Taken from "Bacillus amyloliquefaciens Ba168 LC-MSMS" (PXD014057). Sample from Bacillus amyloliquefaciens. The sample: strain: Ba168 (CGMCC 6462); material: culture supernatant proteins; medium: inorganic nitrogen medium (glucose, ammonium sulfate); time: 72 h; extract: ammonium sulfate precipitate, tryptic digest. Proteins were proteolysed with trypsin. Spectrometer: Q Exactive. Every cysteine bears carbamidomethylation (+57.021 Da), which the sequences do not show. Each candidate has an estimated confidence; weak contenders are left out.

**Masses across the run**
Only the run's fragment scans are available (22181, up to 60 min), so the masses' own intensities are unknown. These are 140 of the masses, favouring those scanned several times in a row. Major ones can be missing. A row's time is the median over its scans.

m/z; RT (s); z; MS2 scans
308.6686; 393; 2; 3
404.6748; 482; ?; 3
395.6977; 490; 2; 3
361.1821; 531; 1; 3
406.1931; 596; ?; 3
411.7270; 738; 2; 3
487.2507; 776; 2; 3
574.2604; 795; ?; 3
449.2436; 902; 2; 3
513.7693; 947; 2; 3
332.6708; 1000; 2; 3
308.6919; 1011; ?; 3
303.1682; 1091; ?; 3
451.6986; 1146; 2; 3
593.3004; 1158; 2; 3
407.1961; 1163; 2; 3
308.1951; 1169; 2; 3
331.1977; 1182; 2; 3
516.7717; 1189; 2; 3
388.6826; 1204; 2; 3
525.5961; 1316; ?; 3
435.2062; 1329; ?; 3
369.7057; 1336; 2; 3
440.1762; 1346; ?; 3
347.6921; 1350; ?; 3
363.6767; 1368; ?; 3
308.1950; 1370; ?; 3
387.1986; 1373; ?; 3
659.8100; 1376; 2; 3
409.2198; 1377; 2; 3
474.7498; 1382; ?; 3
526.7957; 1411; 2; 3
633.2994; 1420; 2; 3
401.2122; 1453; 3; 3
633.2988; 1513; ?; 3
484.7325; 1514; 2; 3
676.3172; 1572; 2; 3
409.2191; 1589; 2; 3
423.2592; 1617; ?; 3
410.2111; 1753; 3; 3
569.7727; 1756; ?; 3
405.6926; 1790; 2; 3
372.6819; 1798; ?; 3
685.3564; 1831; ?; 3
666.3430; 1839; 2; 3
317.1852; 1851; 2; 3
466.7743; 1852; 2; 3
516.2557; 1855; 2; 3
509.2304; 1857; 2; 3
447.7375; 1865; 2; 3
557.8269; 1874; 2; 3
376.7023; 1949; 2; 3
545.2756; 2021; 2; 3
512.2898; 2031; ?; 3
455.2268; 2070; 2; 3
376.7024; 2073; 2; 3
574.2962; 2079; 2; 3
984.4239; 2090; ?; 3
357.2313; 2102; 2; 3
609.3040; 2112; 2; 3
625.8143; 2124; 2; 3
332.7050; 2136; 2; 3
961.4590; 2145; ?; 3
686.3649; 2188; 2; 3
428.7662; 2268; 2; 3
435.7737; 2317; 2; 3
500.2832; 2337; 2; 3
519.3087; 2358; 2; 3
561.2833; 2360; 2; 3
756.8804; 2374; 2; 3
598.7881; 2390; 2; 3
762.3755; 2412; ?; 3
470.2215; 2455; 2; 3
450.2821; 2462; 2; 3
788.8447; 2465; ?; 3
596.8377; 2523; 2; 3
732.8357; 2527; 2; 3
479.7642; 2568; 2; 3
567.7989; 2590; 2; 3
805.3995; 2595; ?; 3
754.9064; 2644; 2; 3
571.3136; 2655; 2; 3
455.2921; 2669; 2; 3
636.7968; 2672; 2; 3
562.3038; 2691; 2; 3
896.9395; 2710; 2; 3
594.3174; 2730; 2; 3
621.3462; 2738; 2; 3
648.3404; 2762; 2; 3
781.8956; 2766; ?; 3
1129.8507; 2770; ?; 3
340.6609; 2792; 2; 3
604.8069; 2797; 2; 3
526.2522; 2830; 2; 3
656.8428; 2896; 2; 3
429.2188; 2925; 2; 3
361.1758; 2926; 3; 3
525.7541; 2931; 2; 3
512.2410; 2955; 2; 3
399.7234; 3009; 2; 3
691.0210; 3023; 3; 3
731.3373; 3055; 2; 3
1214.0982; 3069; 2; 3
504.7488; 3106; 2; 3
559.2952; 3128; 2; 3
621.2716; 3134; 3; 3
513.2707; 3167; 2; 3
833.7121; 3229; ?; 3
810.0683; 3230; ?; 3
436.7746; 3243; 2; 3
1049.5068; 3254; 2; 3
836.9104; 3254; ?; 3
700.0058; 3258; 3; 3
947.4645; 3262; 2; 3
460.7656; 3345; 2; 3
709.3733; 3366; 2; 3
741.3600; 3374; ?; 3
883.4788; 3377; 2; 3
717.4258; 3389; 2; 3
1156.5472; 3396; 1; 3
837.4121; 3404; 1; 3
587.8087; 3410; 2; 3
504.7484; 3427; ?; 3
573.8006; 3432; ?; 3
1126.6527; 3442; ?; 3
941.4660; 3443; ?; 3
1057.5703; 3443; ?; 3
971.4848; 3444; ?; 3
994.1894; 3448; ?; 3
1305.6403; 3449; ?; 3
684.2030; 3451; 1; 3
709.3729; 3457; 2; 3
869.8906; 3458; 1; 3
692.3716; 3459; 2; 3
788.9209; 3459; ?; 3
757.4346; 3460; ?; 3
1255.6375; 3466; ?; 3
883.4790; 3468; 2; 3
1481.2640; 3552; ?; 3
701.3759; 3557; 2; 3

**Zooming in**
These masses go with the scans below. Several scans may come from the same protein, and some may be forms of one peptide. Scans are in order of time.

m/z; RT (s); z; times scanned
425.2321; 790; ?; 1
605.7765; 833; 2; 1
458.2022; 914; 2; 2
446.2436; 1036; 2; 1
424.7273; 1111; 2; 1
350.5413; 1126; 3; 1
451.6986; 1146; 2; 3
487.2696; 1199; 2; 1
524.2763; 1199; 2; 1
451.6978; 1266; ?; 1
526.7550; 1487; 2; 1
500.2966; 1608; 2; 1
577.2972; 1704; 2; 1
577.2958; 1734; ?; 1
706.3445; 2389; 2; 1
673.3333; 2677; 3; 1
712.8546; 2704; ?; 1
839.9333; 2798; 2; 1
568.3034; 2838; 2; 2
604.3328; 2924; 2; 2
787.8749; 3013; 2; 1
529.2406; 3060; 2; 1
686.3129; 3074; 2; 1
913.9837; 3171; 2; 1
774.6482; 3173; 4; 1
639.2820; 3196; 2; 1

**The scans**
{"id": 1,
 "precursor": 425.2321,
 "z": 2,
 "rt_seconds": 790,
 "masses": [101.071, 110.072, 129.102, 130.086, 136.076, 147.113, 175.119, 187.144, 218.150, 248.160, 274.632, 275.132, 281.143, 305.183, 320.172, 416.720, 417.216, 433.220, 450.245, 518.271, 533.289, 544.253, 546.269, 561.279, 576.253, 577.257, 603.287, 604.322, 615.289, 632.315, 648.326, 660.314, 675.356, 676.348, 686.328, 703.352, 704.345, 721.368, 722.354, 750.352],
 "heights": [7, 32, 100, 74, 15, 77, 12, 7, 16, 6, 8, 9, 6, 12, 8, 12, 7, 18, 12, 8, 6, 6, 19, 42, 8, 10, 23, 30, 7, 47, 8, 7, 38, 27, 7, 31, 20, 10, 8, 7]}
Likeliest peptide: RFEQAAK, probability 98%
Source protein: Response regulator aspartate phosphatase RapC (rapC, A3KLC9)
Peak assignments: 101.07 imm(Q) | 129.10 y1-H2O | 130.09 y1-NH3 | 147.11 y1 | 218.15 y2 | 281.14 b4++ | 416.72 precursor-NH3++ | 433.22 b3 | 544.25 b4-NH3 | 561.28 b4 | 604.32 a5 | 615.29 b5-NH3 | 632.32 b5 | 675.36 a6 | 686.33 b6-NH3 | 703.35 b6

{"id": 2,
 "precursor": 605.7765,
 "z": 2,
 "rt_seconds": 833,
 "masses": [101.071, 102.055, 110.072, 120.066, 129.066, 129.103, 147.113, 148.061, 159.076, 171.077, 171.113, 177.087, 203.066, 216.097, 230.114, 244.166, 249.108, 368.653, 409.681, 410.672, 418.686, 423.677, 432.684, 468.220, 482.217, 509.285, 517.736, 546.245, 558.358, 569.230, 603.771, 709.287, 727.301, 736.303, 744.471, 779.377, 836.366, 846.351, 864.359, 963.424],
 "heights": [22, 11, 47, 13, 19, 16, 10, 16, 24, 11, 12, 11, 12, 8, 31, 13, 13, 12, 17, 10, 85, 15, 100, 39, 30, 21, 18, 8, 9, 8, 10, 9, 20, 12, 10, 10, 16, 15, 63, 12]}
Likeliest peptide: GASTDHGTHVAGT, probability 99%
Source protein: S8 family serine peptidase (PV946_07170, A0AAP3YD87)
Peak assignments: 101.07 a2 | 102.06 y1-H2O | 110.07 imm(H) | 120.07 y1 | 129.07 b2 | 159.08 y2-H2O | 171.11 internal VA | 177.09 y2 | 216.10 b3 | 230.11 y3-H2O | 423.68 b9-H2O++ | 432.68 b9++ | 482.22 b10++ | 517.74 b11++ | 546.25 b12++ | 569.23 b6 | 709.29 b8-H2O | 727.30 b8 | 779.38 y8 | 836.37 a9 | 846.35 b9-H2O | 864.36 b9 | 963.42 b10

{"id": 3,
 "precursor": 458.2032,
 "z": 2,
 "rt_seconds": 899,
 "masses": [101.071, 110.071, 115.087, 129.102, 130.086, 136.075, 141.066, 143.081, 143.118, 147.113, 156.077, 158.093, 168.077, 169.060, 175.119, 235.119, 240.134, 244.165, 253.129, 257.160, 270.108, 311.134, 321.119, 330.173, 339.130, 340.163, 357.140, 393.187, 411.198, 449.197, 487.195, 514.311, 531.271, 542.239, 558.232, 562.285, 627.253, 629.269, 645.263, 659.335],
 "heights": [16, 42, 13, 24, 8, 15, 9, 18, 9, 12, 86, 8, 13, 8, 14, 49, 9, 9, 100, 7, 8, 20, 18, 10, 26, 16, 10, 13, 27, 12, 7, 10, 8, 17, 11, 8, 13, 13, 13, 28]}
Likeliest peptide: QGTSMASPH, probability 99%
Source protein: S8 family serine peptidase (PV946_07170, A0AAP3YD87)
Peak assignments: 101.07 a1 | 110.07 imm(H) | 156.08 y1 | 158.09 a2 | 168.08 b2-H2O | 169.06 b2-NH3 | 235.12 y2-H2O | 253.13 y2 | 270.11 b3-NH3 | 340.16 y3 | 357.14 b4-NH3 | 393.19 y4-H2O | 411.20 y4 | 449.20 precursor-H2O++ | 487.20 b5-H2O | 542.24 y5 | 558.23 b6-H2O | 629.27 y6 | 645.26 b7-H2O

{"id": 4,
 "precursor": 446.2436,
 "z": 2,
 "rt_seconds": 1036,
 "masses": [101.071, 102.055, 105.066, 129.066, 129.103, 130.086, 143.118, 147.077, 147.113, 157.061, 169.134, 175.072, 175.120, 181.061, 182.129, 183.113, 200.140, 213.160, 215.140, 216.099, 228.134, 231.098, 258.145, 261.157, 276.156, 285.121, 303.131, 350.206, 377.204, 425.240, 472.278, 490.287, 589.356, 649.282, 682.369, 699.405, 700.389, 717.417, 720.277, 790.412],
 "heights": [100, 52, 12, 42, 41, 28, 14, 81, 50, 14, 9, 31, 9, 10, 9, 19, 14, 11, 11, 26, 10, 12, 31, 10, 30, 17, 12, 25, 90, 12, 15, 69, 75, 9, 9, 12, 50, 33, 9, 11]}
Likeliest peptide: SSQVLTEK, probability 99%
Source protein: S8 family serine peptidase (PV946_07170, A0AAP3YD87)
Peak assignments: 101.07 imm(Q) | 102.06 imm(E) | 129.10 y1-H2O | 130.09 y1-NH3 | 147.08 a2 | 147.11 y1 | 157.06 b2-H2O | 175.07 b2 | 200.14 internal QV-CO | 213.16 internal VL | 215.14 internal LT | 216.10 internal SQ | 228.13 internal QV | 231.10 internal TE | 258.15 y2-H2O | 276.16 y2 | 285.12 b3-H2O | 303.13 b3 | 350.21 y6-H2O++ | 377.20 y3 | 472.28 y4-H2O | 490.29 y4 | 589.36 y5 | 699.41 y6-H2O | 700.39 y6-NH3 | 717.42 y6

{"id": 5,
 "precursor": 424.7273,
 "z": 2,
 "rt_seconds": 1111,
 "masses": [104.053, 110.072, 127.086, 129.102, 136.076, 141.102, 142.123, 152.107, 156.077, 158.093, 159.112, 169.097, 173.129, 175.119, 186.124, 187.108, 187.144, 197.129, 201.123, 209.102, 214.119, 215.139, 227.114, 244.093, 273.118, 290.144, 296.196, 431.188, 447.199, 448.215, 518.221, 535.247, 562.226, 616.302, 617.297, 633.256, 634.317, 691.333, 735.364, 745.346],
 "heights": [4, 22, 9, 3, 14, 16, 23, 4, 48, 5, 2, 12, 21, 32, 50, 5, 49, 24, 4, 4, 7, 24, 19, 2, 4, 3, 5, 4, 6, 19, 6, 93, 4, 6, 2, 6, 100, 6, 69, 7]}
Likeliest peptide: ITVSGTDR, probability 99%
Source protein: S8 family serine peptidase (PV946_07170, A0AAP3YD87)
Peak assignments: 158.09 y1-NH3 | 159.11 internal VS-CO | 169.10 internal VS-H2O | 173.13 internal TV-CO | 175.12 y1 | 187.11 internal VS | 187.14 a2 | 197.13 b2-H2O | 201.12 internal TV | 215.14 b2 | 273.12 y2-NH3 | 290.14 y2 | 296.20 b3-H2O | 431.19 y4-NH3 | 448.22 y4 | 518.22 y5-NH3 | 535.25 y5 | 616.30 y6-H2O | 634.32 y6 | 735.36 y7

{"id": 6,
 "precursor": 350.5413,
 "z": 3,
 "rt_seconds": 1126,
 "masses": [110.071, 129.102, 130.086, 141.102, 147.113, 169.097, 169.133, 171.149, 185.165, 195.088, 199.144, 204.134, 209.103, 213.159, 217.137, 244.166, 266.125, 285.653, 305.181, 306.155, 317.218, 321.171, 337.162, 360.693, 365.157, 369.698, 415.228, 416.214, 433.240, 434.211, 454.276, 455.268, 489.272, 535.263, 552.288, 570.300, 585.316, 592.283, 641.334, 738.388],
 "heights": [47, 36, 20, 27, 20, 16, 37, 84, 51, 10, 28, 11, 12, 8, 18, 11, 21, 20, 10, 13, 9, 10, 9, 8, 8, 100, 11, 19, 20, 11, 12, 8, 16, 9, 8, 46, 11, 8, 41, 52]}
Likeliest peptide: VVIPAHQTGK, probability 99%
Source protein: S8 family serine peptidase (PV946_07170, A0AAP3YD87)
Peak assignments: 110.07 imm(H) | 129.10 y1-H2O | 130.09 y1-NH3 | 141.10 internal PA-CO | 147.11 y1 | 169.10 internal PA | 171.15 a2 | 185.17 internal VI-CO | 199.14 b2 | 204.13 y2 | 209.10 internal AH | 213.16 internal VI | 266.13 internal HQ | 285.65 y5++ | 305.18 y3 | 306.16 internal PAH | 321.17 y6++ | 337.16 internal AHQ | 360.69 y7-H2O++ | 369.70 y7++ | 415.23 y4-H2O | 416.21 y4-NH3 | 433.24 y4 | 434.21 internal PAHQ | 535.26 internal PAHQT | 552.29 y5-H2O | 570.30 y5 | 592.28 internal PAHQTG | 641.33 y6 | 738.39 y7

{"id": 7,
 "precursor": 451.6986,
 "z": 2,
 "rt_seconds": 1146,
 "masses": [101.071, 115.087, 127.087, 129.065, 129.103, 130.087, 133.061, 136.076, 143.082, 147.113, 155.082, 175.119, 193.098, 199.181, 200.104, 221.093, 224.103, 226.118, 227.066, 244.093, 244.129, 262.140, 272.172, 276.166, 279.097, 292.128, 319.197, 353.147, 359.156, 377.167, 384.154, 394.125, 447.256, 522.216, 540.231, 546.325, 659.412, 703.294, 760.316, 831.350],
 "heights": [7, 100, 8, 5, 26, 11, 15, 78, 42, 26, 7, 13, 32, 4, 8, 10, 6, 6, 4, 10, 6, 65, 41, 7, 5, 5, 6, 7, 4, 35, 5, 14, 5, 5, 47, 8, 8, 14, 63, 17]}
Likeliest peptide: AAGYYDDK, probability 99%
Source protein: Flagellin (A0A4Y5N1H5)
Peak assignments: 101.07 internal AG-CO | 115.09 a2 | 129.07 internal AG | 129.10 y1-H2O | 130.09 y1-NH3 | 136.08 imm(Y) | 143.08 b2 | 147.11 y1 | 193.10 internal GY-CO | 200.10 b3 | 221.09 internal GY | 244.13 y2-H2O | 262.14 y2 | 279.10 internal YD | 292.13 internal AGY | 359.16 y3-H2O | 377.17 y3 | 384.15 internal GYY | 394.13 internal YDD | 522.22 y4-H2O | 540.23 y4 | 703.29 y5 | 760.32 y6 | 831.35 y7

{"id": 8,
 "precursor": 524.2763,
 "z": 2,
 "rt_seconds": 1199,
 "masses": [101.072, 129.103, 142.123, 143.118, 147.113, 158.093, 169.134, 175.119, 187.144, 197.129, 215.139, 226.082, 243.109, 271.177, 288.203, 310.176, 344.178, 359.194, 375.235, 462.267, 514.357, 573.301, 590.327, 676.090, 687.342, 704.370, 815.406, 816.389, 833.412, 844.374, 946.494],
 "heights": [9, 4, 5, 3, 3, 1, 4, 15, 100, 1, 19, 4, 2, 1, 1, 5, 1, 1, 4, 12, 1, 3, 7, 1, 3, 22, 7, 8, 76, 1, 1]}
Likeliest peptide: TIENQSSIR, probability 99%
Source protein: S8 family serine peptidase (PV946_07170, A0AAP3YD87)
Peak assignments: 101.07 imm(Q) | 158.09 y1-NH3 | 175.12 y1 | 187.14 a2 | 197.13 b2-H2O | 215.14 b2 | 243.11 internal NQ | 271.18 y2-NH3 | 288.20 y2 | 375.24 y3 | 462.27 y4 | 573.30 y5-NH3 | 590.33 y5 | 687.34 y6-NH3 | 704.37 y6 | 815.41 y7-H2O | 816.39 y7-NH3 | 833.41 y7 | 946.49 y8

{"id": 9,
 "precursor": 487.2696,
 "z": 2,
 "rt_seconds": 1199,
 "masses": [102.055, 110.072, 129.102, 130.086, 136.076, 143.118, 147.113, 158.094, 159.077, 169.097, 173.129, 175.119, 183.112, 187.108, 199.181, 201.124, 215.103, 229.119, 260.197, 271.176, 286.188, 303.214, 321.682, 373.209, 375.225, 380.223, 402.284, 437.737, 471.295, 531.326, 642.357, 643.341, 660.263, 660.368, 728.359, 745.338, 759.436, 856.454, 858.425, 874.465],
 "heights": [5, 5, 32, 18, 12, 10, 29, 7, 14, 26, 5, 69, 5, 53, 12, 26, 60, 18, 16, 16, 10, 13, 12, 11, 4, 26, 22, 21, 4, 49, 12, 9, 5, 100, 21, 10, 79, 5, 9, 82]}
Likeliest peptide: unassigned

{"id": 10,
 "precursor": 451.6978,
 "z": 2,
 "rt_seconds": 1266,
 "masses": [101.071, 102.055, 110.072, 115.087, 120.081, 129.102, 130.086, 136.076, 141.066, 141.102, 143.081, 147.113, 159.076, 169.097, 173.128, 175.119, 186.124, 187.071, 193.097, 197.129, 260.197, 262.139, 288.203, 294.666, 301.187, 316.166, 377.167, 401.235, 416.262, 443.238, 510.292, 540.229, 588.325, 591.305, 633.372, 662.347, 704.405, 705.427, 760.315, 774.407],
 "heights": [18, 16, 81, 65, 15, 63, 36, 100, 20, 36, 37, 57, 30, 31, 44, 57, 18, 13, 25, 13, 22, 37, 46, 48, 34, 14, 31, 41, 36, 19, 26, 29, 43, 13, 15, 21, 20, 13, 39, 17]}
The same precursor as scan 7, but 2 min later. Recurring here: that scan's b2, y1, y2, y3, y4 and y6.
Likeliest peptide: AAGYYDDK, probability 99%
Source protein: Flagellin (A0A4Y5N1H5)
Peak assignments: 115.09 a2 | 129.10 y1-H2O | 130.09 y1-NH3 | 136.08 imm(Y) | 143.08 b2 | 147.11 y1 | 262.14 y2 | 377.17 y3 | 540.23 y4 | 760.32 y6

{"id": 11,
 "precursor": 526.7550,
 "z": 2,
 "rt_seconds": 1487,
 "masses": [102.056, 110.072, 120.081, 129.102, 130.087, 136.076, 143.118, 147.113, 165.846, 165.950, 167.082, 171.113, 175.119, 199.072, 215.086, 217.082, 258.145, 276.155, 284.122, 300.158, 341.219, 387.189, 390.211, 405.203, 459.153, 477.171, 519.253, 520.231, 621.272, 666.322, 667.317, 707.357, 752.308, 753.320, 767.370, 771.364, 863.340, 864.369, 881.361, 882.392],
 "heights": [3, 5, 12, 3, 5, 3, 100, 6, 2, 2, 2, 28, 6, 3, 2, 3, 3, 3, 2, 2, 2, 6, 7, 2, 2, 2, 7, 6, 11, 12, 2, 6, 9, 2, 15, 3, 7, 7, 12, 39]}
Likeliest peptide: AVDTFESQR, probability 99%
Source protein: Response regulator aspartate phosphatase RapC (rapC, A3KLC9)
Peak assignments: 102.06 imm(E) | 120.08 imm(F) | 143.12 a2 | 171.11 b2 | 175.12 y1 | 199.07 internal DT-H2O | 217.08 internal DT | 258.15 a3 | 387.19 b4 | 390.21 y3 | 519.25 y4 | 666.32 y5 | 767.37 y6 | 882.39 y7

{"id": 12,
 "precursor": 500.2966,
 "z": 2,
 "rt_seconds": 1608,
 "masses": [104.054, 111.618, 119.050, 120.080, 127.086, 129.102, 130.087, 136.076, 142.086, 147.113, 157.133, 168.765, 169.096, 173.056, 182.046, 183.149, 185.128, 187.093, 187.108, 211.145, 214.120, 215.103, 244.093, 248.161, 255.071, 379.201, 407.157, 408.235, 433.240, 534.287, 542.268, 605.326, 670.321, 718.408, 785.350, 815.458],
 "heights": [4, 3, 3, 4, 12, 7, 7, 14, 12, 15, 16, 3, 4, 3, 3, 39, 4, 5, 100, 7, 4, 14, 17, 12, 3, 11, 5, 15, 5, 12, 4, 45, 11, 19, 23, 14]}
Likeliest peptide: AIPIATSQAK, probability 99%
Source protein: DUF2188 domain-containing protein (BKP66_15940, A0AAP7N4F6)
Peak assignments: 129.10 y1-H2O | 130.09 y1-NH3 | 147.11 y1 | 157.13 a2 | 185.13 b2 | 408.24 y8++ | 433.24 y4 | 534.29 y5 | 605.33 y6 | 718.41 y7 | 815.46 y8
Likely co-fragmented peptide: DVDGAYMTK (2+, m/z 500.23): 215.10 b2 | 248.16 y2 | 379.20 y3 | 542.27 y4 | 670.32 y6 | 785.35 y7

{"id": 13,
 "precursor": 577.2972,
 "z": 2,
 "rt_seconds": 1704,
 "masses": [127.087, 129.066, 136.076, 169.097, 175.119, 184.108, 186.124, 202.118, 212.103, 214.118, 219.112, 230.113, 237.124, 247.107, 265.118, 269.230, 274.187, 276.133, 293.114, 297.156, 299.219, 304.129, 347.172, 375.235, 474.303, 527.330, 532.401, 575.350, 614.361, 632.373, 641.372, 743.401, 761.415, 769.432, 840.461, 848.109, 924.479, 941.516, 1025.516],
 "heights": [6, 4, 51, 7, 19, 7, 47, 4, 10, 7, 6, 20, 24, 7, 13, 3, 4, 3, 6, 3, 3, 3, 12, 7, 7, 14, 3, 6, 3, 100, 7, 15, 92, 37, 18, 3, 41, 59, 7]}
Likeliest peptide: AGTYEGTVTVR, probability 99%
Source protein: S8 family serine peptidase (PV946_07170, A0AAP3YD87)
Peak assignments: 129.07 b2 | 136.08 imm(Y) | 175.12 y1 | 202.12 a3 | 212.10 b3-H2O | 230.11 b3 | 237.12 internal TY-CO | 247.11 internal TY-H2O | 265.12 internal TY | 274.19 y2 | 293.11 internal YE | 375.24 y3 | 474.30 y4 | 575.35 y5 | 614.36 y6-H2O | 632.37 y6 | 743.40 y7-H2O | 761.42 y7 | 924.48 y8 | 1025.52 y9
Likely co-fragmented peptide: NVTAGANPVGVR (2+, m/z 577.82): 214.12 b2 | 527.33 y5 | 641.37 y6 | 769.43 y8 | 941.52 y10

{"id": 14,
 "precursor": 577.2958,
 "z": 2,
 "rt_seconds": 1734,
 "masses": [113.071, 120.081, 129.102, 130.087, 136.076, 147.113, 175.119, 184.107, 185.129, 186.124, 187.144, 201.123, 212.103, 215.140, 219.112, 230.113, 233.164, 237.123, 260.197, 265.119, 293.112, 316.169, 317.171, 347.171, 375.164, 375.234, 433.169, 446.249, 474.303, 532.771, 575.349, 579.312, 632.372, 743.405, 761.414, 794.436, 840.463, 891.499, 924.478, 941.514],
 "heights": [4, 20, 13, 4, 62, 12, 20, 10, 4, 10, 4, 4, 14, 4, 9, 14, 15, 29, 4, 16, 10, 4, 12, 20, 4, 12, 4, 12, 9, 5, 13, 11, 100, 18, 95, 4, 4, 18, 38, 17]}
The same precursor as scan 13. The peaks in common include that scan's b3, y1, y3, y4, y5, y6, y7 and y8.
Likeliest peptide: AGTYEGTVTVR, probability 99%
Source protein: S8 family serine peptidase (PV946_07170, A0AAP3YD87)
Peak assignments: 136.08 imm(Y) | 175.12 y1 | 201.12 internal TV | 212.10 b3-H2O | 230.11 b3 | 237.12 internal TY-CO | 265.12 internal TY | 293.11 internal YE | 375.16 b4-H2O | 375.23 y3 | 474.30 y4 | 532.77 y10-H2O++ | 575.35 y5 | 632.37 y6 | 743.41 y7-H2O | 761.41 y7 | 924.48 y8

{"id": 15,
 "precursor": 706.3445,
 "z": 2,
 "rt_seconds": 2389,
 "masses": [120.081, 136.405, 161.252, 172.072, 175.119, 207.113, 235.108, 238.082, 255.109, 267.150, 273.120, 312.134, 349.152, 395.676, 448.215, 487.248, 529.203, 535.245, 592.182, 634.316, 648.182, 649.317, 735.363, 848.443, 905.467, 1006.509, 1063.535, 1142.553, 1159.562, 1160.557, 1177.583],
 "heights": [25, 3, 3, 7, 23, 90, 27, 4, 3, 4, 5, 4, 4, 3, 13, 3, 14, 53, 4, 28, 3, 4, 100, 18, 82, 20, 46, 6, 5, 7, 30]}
Compared with scan 5, this peptide measures about 563.23 Da heavier. Shared peaks include that scan's y1, y4, y5, y6 and y7.
Likeliest peptide: SFNGTGITVSGTDR, probability 99%
Source protein: S8 family serine peptidase (PV946_07170, A0AAP3YD87)
Peak assignments: 120.08 imm(F) | 172.07 internal NG | 175.12 y1 | 207.11 a2 | 235.11 b2 | 273.12 y2-NH3 | 349.15 b3 | 448.22 y4 | 535.25 y5 | 634.32 y6 | 735.36 y7 | 848.44 y8 | 905.47 y9 | 1006.51 y10 | 1063.54 y11 | 1159.56 y12-H2O | 1160.56 y12-NH3 | 1177.58 y12

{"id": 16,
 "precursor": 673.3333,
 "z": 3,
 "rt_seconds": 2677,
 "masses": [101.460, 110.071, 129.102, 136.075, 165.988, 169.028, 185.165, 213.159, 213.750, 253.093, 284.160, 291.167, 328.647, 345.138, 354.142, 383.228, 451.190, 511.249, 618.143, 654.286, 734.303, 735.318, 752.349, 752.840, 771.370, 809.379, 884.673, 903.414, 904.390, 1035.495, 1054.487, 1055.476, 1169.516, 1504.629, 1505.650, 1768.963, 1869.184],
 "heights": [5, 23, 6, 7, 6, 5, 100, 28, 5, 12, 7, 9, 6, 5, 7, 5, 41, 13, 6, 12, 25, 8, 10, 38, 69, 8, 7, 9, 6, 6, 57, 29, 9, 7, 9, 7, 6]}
Likeliest peptide: IVSTIPTHDPADPYGYGSK, probability 90%
Source protein: S8 family serine peptidase (PV946_07170, A0AAP3YD87)
Peak assignments: 110.07 imm(H) | 129.10 y1-H2O | 136.08 imm(Y) | 185.17 a2 | 213.16 b2 | 253.09 internal HD | 291.17 y3 | 354.14 internal THD | 383.23 b4-H2O | 511.25 y5 | 752.84 y14++ | 771.37 y7 | 809.38 y15++ | 903.41 y17++ | 1054.49 y10 | 1169.52 y11

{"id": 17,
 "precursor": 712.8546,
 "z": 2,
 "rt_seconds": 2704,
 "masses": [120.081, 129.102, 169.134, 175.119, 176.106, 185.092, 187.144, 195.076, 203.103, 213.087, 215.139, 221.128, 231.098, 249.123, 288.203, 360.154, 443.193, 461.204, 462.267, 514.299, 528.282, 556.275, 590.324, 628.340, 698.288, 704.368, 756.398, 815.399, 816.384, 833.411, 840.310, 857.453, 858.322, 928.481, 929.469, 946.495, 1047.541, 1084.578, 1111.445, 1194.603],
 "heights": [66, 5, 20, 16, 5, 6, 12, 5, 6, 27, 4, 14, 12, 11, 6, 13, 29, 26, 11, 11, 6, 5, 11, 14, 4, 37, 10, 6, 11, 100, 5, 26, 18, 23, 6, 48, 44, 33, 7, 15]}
Relative to scan 8, the neutral mass is about 377.16 Da heavier. The peaks in common include that scan's y1, y2, y4, y5, y6, y7 and y8.
Likeliest peptide: ETFTIENQSSIR, probability 99%
Source protein: S8 family serine peptidase (PV946_07170, A0AAP3YD87)
Peak assignments: 120.08 imm(F) | 175.12 y1 | 187.14 internal TI-CO | 203.10 a2 | 213.09 b2-H2O | 215.14 internal TI | 221.13 internal TF-CO | 231.10 b2 | 249.12 internal TF | 288.20 y2 | 360.15 b3-H2O | 461.20 b4-H2O | 462.27 y4 | 590.32 y5 | 704.37 y6 | 815.40 y7-H2O | 816.38 y7-NH3 | 833.41 y7 | 928.48 y8-H2O | 929.47 y8-NH3 | 946.50 y8 | 1047.54 y9 | 1194.60 y10

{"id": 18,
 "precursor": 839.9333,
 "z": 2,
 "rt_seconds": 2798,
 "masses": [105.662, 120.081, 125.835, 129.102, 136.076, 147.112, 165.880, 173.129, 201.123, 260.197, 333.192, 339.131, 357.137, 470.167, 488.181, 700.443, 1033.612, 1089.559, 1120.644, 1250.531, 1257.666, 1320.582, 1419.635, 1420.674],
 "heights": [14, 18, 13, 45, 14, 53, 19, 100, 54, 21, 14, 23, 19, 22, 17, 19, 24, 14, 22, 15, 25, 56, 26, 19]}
Likeliest peptide: [-17.0265]-QGTSMASPHVAGAAAVIK, probability 90%
Source protein: S8 family serine peptidase (PV946_07170, A0AAP3YD87)
Peak assignments: 129.10 y1-H2O | 147.11 y1 | 260.20 y2 | 339.13 b4-H2O | 357.14 b4 | 470.17 b5-H2O | 488.18 b5 | 700.44 y8 | 1033.61 y11 | 1120.64 y12 | 1320.58 b15

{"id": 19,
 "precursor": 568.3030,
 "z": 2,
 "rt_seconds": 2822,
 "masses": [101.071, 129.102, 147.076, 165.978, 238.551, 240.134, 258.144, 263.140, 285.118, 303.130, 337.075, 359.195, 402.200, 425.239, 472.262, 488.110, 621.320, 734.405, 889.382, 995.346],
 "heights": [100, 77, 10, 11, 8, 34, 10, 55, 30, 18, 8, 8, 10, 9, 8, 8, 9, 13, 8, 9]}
Against scan 4, the neutral mass is about 244.12 Da heavier. Recurring here: that scan's b3. Moved by the same mass: that scan's y3 to 621.32 (y5 here), y4 to 734.41 (y6 here).
Likeliest peptide: SSQVLTEKPF, probability 90%
Source protein: S8 family serine peptidase (PV946_07170, A0AAP3YD87)
Peak assignments: 101.07 imm(Q) | 147.08 a2 | 263.14 y2 | 285.12 b3-H2O | 303.13 b3 | 359.20 y6-NH3++ | 402.20 b4 | 472.26 y8-H2O++ | 621.32 y5 | 734.41 y6

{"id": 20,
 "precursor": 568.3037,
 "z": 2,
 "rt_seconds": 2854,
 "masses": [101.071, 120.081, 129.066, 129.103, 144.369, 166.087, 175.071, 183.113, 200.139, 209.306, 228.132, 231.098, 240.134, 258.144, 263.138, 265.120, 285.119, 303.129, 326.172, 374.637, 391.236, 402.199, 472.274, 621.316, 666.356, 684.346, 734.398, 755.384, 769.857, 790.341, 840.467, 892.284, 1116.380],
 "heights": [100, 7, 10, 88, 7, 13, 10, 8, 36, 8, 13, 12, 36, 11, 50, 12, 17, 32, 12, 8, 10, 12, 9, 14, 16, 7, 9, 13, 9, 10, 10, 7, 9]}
Same precursor as scan 19. Shared peaks include that scan's b3, b4, y2, y5 and y6.
Likeliest peptide: SSQVLTEKPF, probability 99%
Source protein: S8 family serine peptidase (PV946_07170, A0AAP3YD87)
Peak assignments: 101.07 imm(Q) | 120.08 imm(F) | 166.09 y1 | 175.07 b2 | 263.14 y2 | 285.12 b3-H2O | 303.13 b3 | 391.24 y3 | 402.20 b4 | 472.27 y8-H2O++ | 621.32 y5 | 734.40 y6

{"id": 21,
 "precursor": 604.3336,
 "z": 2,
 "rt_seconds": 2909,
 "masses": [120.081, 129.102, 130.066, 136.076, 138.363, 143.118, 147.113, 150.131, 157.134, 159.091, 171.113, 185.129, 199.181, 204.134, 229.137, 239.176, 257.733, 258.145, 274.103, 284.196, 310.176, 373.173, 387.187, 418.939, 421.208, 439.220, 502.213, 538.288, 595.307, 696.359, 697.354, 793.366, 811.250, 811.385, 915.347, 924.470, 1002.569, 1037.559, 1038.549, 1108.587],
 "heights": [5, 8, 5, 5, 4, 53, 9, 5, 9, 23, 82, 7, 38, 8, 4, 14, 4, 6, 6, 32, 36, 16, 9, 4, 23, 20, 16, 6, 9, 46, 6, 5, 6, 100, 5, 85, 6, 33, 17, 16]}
Likeliest peptide: VAIIDTGVEYK, probability 99%
Source protein: S8 family serine peptidase (PV946_07170, A0AAP3YD87)
Peak assignments: 129.10 y1-H2O | 136.08 imm(Y) | 143.12 a2 | 147.11 y1 | 157.13 internal AI-CO | 171.11 b2 | 185.13 internal AI | 258.15 internal TGV | 274.10 internal DTG | 284.20 b3 | 310.18 y2 | 373.17 internal DTGV | 387.19 internal IDTG | 421.21 y3-H2O | 439.22 y3 | 538.29 y4 | 595.31 y5 | 696.36 y6 | 811.39 y7 | 924.47 y8 | 1037.56 y9 | 1108.59 y10

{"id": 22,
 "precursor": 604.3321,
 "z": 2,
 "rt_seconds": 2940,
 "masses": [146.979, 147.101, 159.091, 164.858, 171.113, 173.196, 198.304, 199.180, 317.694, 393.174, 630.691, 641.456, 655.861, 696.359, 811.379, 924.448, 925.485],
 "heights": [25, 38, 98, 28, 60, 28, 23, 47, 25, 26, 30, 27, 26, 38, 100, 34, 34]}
Same precursor as scan 21. Shared peaks include scan 21's b2, y6 and y7.
Likeliest peptide: VAIIDTGVEYK, probability 85%
Source protein: S8 family serine peptidase (PV946_07170, A0AAP3YD87)
Peak assignments: 171.11 b2 | 696.36 y6 | 811.38 y7

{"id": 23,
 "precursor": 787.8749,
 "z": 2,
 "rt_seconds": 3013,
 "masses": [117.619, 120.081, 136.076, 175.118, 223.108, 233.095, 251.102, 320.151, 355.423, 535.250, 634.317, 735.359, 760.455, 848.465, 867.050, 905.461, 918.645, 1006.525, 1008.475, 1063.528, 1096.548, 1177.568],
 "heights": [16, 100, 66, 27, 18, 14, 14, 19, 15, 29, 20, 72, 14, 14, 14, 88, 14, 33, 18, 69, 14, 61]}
Relative to scan 15, the neutral mass is about 163.06 Da heavier. Shared peaks include scan 15's y1, y5, y6, y7, y9, y10, y11 and y12.
Likeliest peptide: YSFNGTGITVSGTDR, probability 99%
Source protein: S8 family serine peptidase (PV946_07170, A0AAP3YD87)
Peak assignments: 120.08 imm(F) | 136.08 imm(Y) | 175.12 y1 | 223.11 a2 | 233.10 b2-H2O | 251.10 b2 | 535.25 y5 | 634.32 y6 | 735.36 y7 | 905.46 y9 | 1006.53 y10 | 1063.53 y11 | 1177.57 y12

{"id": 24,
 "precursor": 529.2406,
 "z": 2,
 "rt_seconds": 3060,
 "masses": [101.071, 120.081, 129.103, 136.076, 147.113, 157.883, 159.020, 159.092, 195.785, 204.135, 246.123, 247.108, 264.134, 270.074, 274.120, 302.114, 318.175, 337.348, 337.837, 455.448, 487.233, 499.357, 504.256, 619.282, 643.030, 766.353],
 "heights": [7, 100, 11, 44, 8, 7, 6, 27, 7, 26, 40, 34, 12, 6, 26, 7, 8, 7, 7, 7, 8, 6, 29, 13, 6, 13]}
Likeliest peptide: QYFDWNGK, probability 99%
Source protein: S8 family serine peptidase (PV946_07170, A0AAP3YD87)
Peak assignments: 101.07 a1 | 120.08 imm(F) | 129.10 y1-H2O | 136.08 imm(Y) | 147.11 y1 | 159.09 imm(W) | 204.14 y2 | 264.13 a2 | 274.12 b2-H2O | 302.11 internal DW | 318.18 y3 | 487.23 y4-NH3 | 504.26 y4 | 619.28 y5 | 766.35 y6

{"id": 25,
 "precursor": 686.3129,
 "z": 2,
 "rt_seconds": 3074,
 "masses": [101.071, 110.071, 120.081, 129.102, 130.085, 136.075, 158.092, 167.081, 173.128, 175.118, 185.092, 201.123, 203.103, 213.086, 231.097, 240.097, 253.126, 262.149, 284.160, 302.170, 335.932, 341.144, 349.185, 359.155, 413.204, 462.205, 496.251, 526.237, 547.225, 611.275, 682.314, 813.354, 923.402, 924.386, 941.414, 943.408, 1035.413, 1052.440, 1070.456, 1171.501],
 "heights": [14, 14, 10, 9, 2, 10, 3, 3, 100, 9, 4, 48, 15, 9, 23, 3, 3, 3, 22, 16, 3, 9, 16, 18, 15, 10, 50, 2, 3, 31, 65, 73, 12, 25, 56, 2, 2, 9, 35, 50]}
Likeliest peptide: SLTEQMADFSSR, probability 99%
Source protein: S8 family serine peptidase (PV946_07170, A0AAP3YD87)
Peak assignments: 101.07 imm(Q) | 120.08 imm(F) | 158.09 y1-NH3 | 173.13 a2 | 175.12 y1 | 201.12 b2 | 203.10 internal TE-CO | 213.09 internal TE-H2O | 231.10 internal TE | 262.15 y2 | 284.16 b3-H2O | 302.17 b3 | 341.14 internal TEQ-H2O | 349.19 y3 | 359.16 internal TEQ | 413.20 b4-H2O | 462.21 y8-H2O++ | 496.25 y4 | 611.28 y5 | 682.31 y6 | 813.35 y7 | 923.40 y8-H2O | 924.39 y8-NH3 | 941.41 y8 | 1052.44 y9-H2O | 1070.46 y9 | 1171.50 y10

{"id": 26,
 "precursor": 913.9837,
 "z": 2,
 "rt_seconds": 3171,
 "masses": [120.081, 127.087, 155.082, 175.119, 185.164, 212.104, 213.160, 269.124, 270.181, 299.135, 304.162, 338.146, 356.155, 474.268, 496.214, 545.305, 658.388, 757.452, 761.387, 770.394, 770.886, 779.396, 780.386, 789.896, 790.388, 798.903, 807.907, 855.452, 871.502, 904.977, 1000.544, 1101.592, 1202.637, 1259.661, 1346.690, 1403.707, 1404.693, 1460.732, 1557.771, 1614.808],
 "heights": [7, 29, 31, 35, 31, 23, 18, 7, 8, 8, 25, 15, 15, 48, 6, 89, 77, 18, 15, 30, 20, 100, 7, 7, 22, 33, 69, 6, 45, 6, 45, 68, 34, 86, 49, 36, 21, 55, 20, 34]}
Likeliest peptide: VLGPGGSGTTENVIAGIER, probability 99%
Source protein: S8 family serine peptidase (PV946_07170, A0AAP3YD87)
Peak assignments: 127.09 internal GP-CO | 155.08 internal GP | 175.12 y1 | 185.16 a2 | 212.10 internal GPG | 213.16 b2 | 269.12 internal GPGG | 270.18 b3 | 299.14 internal PGGS | 304.16 y2 | 356.16 internal PGGSG | 474.27 y4 | 545.31 y5 | 658.39 y6 | 757.45 y7 | 770.39 y16-H2O++ | 770.89 y16-NH3++ | 779.40 y16++ | 798.90 y17-H2O++ | 807.91 y17++ | 855.45 y18-H2O++ | 871.50 y8 | 904.98 precursor-H2O++ | 1000.54 y9 | 1101.59 y10 | 1202.64 y11 | 1259.66 y12 | 1346.69 y13 | 1403.71 y14 | 1460.73 y15 | 1614.81 y17

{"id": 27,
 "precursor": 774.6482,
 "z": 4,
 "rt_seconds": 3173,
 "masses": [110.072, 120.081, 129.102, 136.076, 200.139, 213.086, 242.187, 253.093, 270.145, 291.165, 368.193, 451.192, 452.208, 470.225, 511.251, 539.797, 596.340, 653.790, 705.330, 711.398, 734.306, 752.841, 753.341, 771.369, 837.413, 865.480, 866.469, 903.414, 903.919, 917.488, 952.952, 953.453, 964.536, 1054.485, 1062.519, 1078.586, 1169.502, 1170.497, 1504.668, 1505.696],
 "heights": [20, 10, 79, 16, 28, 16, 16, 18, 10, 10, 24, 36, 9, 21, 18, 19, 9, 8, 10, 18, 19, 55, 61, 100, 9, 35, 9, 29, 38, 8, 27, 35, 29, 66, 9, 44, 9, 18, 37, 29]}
Against scan 16, this peptide measures about 1077.59 Da heavier. The peaks in common include that scan's y3, y5, y7, y10, y11, y14++ and y17++.
Likeliest peptide: IKPDVSAPGVNIVSTIPTHDPADPYGYGSK, probability 90%
Source protein: S8 family serine peptidase (PV946_07170, A0AAP3YD87)
Peak assignments: 110.07 imm(H) | 129.10 y1-H2O | 136.08 imm(Y) | 213.09 internal PD | 242.19 b2 | 253.09 internal HD | 291.17 y3 | 368.19 internal PGVN | 451.19 internal PTHD | 470.23 internal PDVSA | 511.25 y5 | 539.80 b11++ | 596.34 b12++ | 653.79 y12++ | 711.40 b7 | 752.84 y14++ | 753.34 y14++ isotope | 771.37 y7 | 865.48 b9 | 903.41 y17++ | 903.92 y17++ isotope | 952.95 y18++ | 953.45 y18++ isotope | 964.54 b10 | 1054.49 y10 | 1078.59 b11 | 1169.50 y11 | 1504.67 y14

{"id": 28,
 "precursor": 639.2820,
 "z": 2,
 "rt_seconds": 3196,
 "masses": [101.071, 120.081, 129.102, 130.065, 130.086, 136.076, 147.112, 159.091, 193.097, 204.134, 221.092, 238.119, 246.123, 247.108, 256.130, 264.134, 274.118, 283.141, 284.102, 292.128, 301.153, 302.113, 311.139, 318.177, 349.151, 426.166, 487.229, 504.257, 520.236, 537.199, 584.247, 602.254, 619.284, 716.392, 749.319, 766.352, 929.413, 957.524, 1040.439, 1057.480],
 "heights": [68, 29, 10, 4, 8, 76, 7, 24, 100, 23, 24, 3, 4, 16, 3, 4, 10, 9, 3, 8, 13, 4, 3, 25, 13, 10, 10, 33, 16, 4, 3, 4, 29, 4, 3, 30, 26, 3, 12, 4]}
Relative to scan 24, this peptide measures about 220.08 Da heavier. Recurring here: scan 24's y1, y2, y3, y4, y5 and y6.
Likeliest peptide: GYQYFDWNGK, probability 99%
Source protein: S8 family serine peptidase (PV946_07170, A0AAP3YD87)
Peak assignments: 101.07 imm(Q) | 120.08 imm(F) | 129.10 y1-H2O | 130.09 y1-NH3 | 136.08 imm(Y) | 147.11 y1 | 159.09 imm(W) | 193.10 a2 | 204.13 y2 | 221.09 b2 | 264.13 internal YQ-CO | 274.12 internal DW-CO | 292.13 internal YQ | 301.15 y3-NH3 | 302.11 internal DW | 311.14 internal YF | 318.18 y3 | 349.15 b3 | 426.17 internal YFD | 487.23 y4-NH3 | 504.26 y4 | 520.24 y8-H2O++ | 602.25 y5-NH3 | 619.28 y5 | 749.32 y6-NH3 | 766.35 y6 | 929.41 y7 | 1040.44 y8-NH3 | 1057.48 y8

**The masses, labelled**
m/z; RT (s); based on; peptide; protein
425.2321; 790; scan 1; RFEQAAK; rapC
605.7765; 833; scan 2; GASTDHGTHVAGT; S8 family serine peptidase (A0AAP3YD87)
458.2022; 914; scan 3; QGTSMASPH; S8 family serine peptidase (A0AAP3YD87)
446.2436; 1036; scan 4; SSQVLTEK; S8 family serine peptidase (A0AAP3YD87)
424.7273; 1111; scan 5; ITVSGTDR; S8 family serine peptidase (A0AAP3YD87)
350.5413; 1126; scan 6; VVIPAHQTGK; S8 family serine peptidase (A0AAP3YD87)
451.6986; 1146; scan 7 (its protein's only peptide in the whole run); AAGYYDDK; Flagellin (A0A4Y5N1H5) (rests on one peptide)
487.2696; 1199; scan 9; unknown; -
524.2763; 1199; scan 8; TIENQSSIR; S8 family serine peptidase (A0AAP3YD87)
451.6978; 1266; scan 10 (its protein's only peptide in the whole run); AAGYYDDK; Flagellin (A0A4Y5N1H5) (rests on one peptide)
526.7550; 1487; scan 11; AVDTFESQR; rapC
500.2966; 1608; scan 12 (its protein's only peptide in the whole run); AIPIATSQAK; DUF2188 domain-containing protein (A0AAP7N4F6) (rests on one peptide)
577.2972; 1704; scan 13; AGTYEGTVTVR; S8 family serine peptidase (A0AAP3YD87)
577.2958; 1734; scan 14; AGTYEGTVTVR; S8 family serine peptidase (A0AAP3YD87)
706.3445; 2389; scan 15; SFNGTGITVSGTDR; S8 family serine peptidase (A0AAP3YD87)
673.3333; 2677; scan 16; IVSTIPTHDPADPYGYGSK; S8 family serine peptidase (A0AAP3YD87)
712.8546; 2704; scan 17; ETFTIENQSSIR; S8 family serine peptidase (A0AAP3YD87)
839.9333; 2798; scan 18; [-17.0265]-QGTSMASPHVAGAAAVIK; S8 family serine peptidase (A0AAP3YD87)
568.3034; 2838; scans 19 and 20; SSQVLTEKPF; S8 family serine peptidase (A0AAP3YD87)
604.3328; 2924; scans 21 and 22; VAIIDTGVEYK; S8 family serine peptidase (A0AAP3YD87)
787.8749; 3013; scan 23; YSFNGTGITVSGTDR; S8 family serine peptidase (A0AAP3YD87)
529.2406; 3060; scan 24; QYFDWNGK; S8 family serine peptidase (A0AAP3YD87)
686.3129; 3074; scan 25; SLTEQMADFSSR; S8 family serine peptidase (A0AAP3YD87)
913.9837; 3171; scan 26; VLGPGGSGTTENVIAGIER; S8 family serine peptidase (A0AAP3YD87)
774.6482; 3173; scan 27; IKPDVSAPGVNIVSTIPTHDPADPYGYGSK; S8 family serine peptidase (A0AAP3YD87)
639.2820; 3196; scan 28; GYQYFDWNGK; S8 family serine peptidase (A0AAP3YD87)

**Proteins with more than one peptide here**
- Scans 1 and 11: 2 peptides of Response regulator aspartate phosphatase RapC (rapC, A3KLC9). These scans cover residues 198-204 and 249-257 of its 382 residues.
- Scans 2, 3, 4, 5, 6, 8, 13, 14, 15, 16, 17, 18, 19, 20, 21, 22, 23, 24, 25, 26, 27 and 28: 19 peptides of S8 family serine peptidase (PV946_07170, A0AAP3YD87). These scans cover residues 182-192, 225-237, 258-276, 478-489, 498-545, 618-629, 636-660, 674-684, 758-767 and 791-800 of its 803 residues.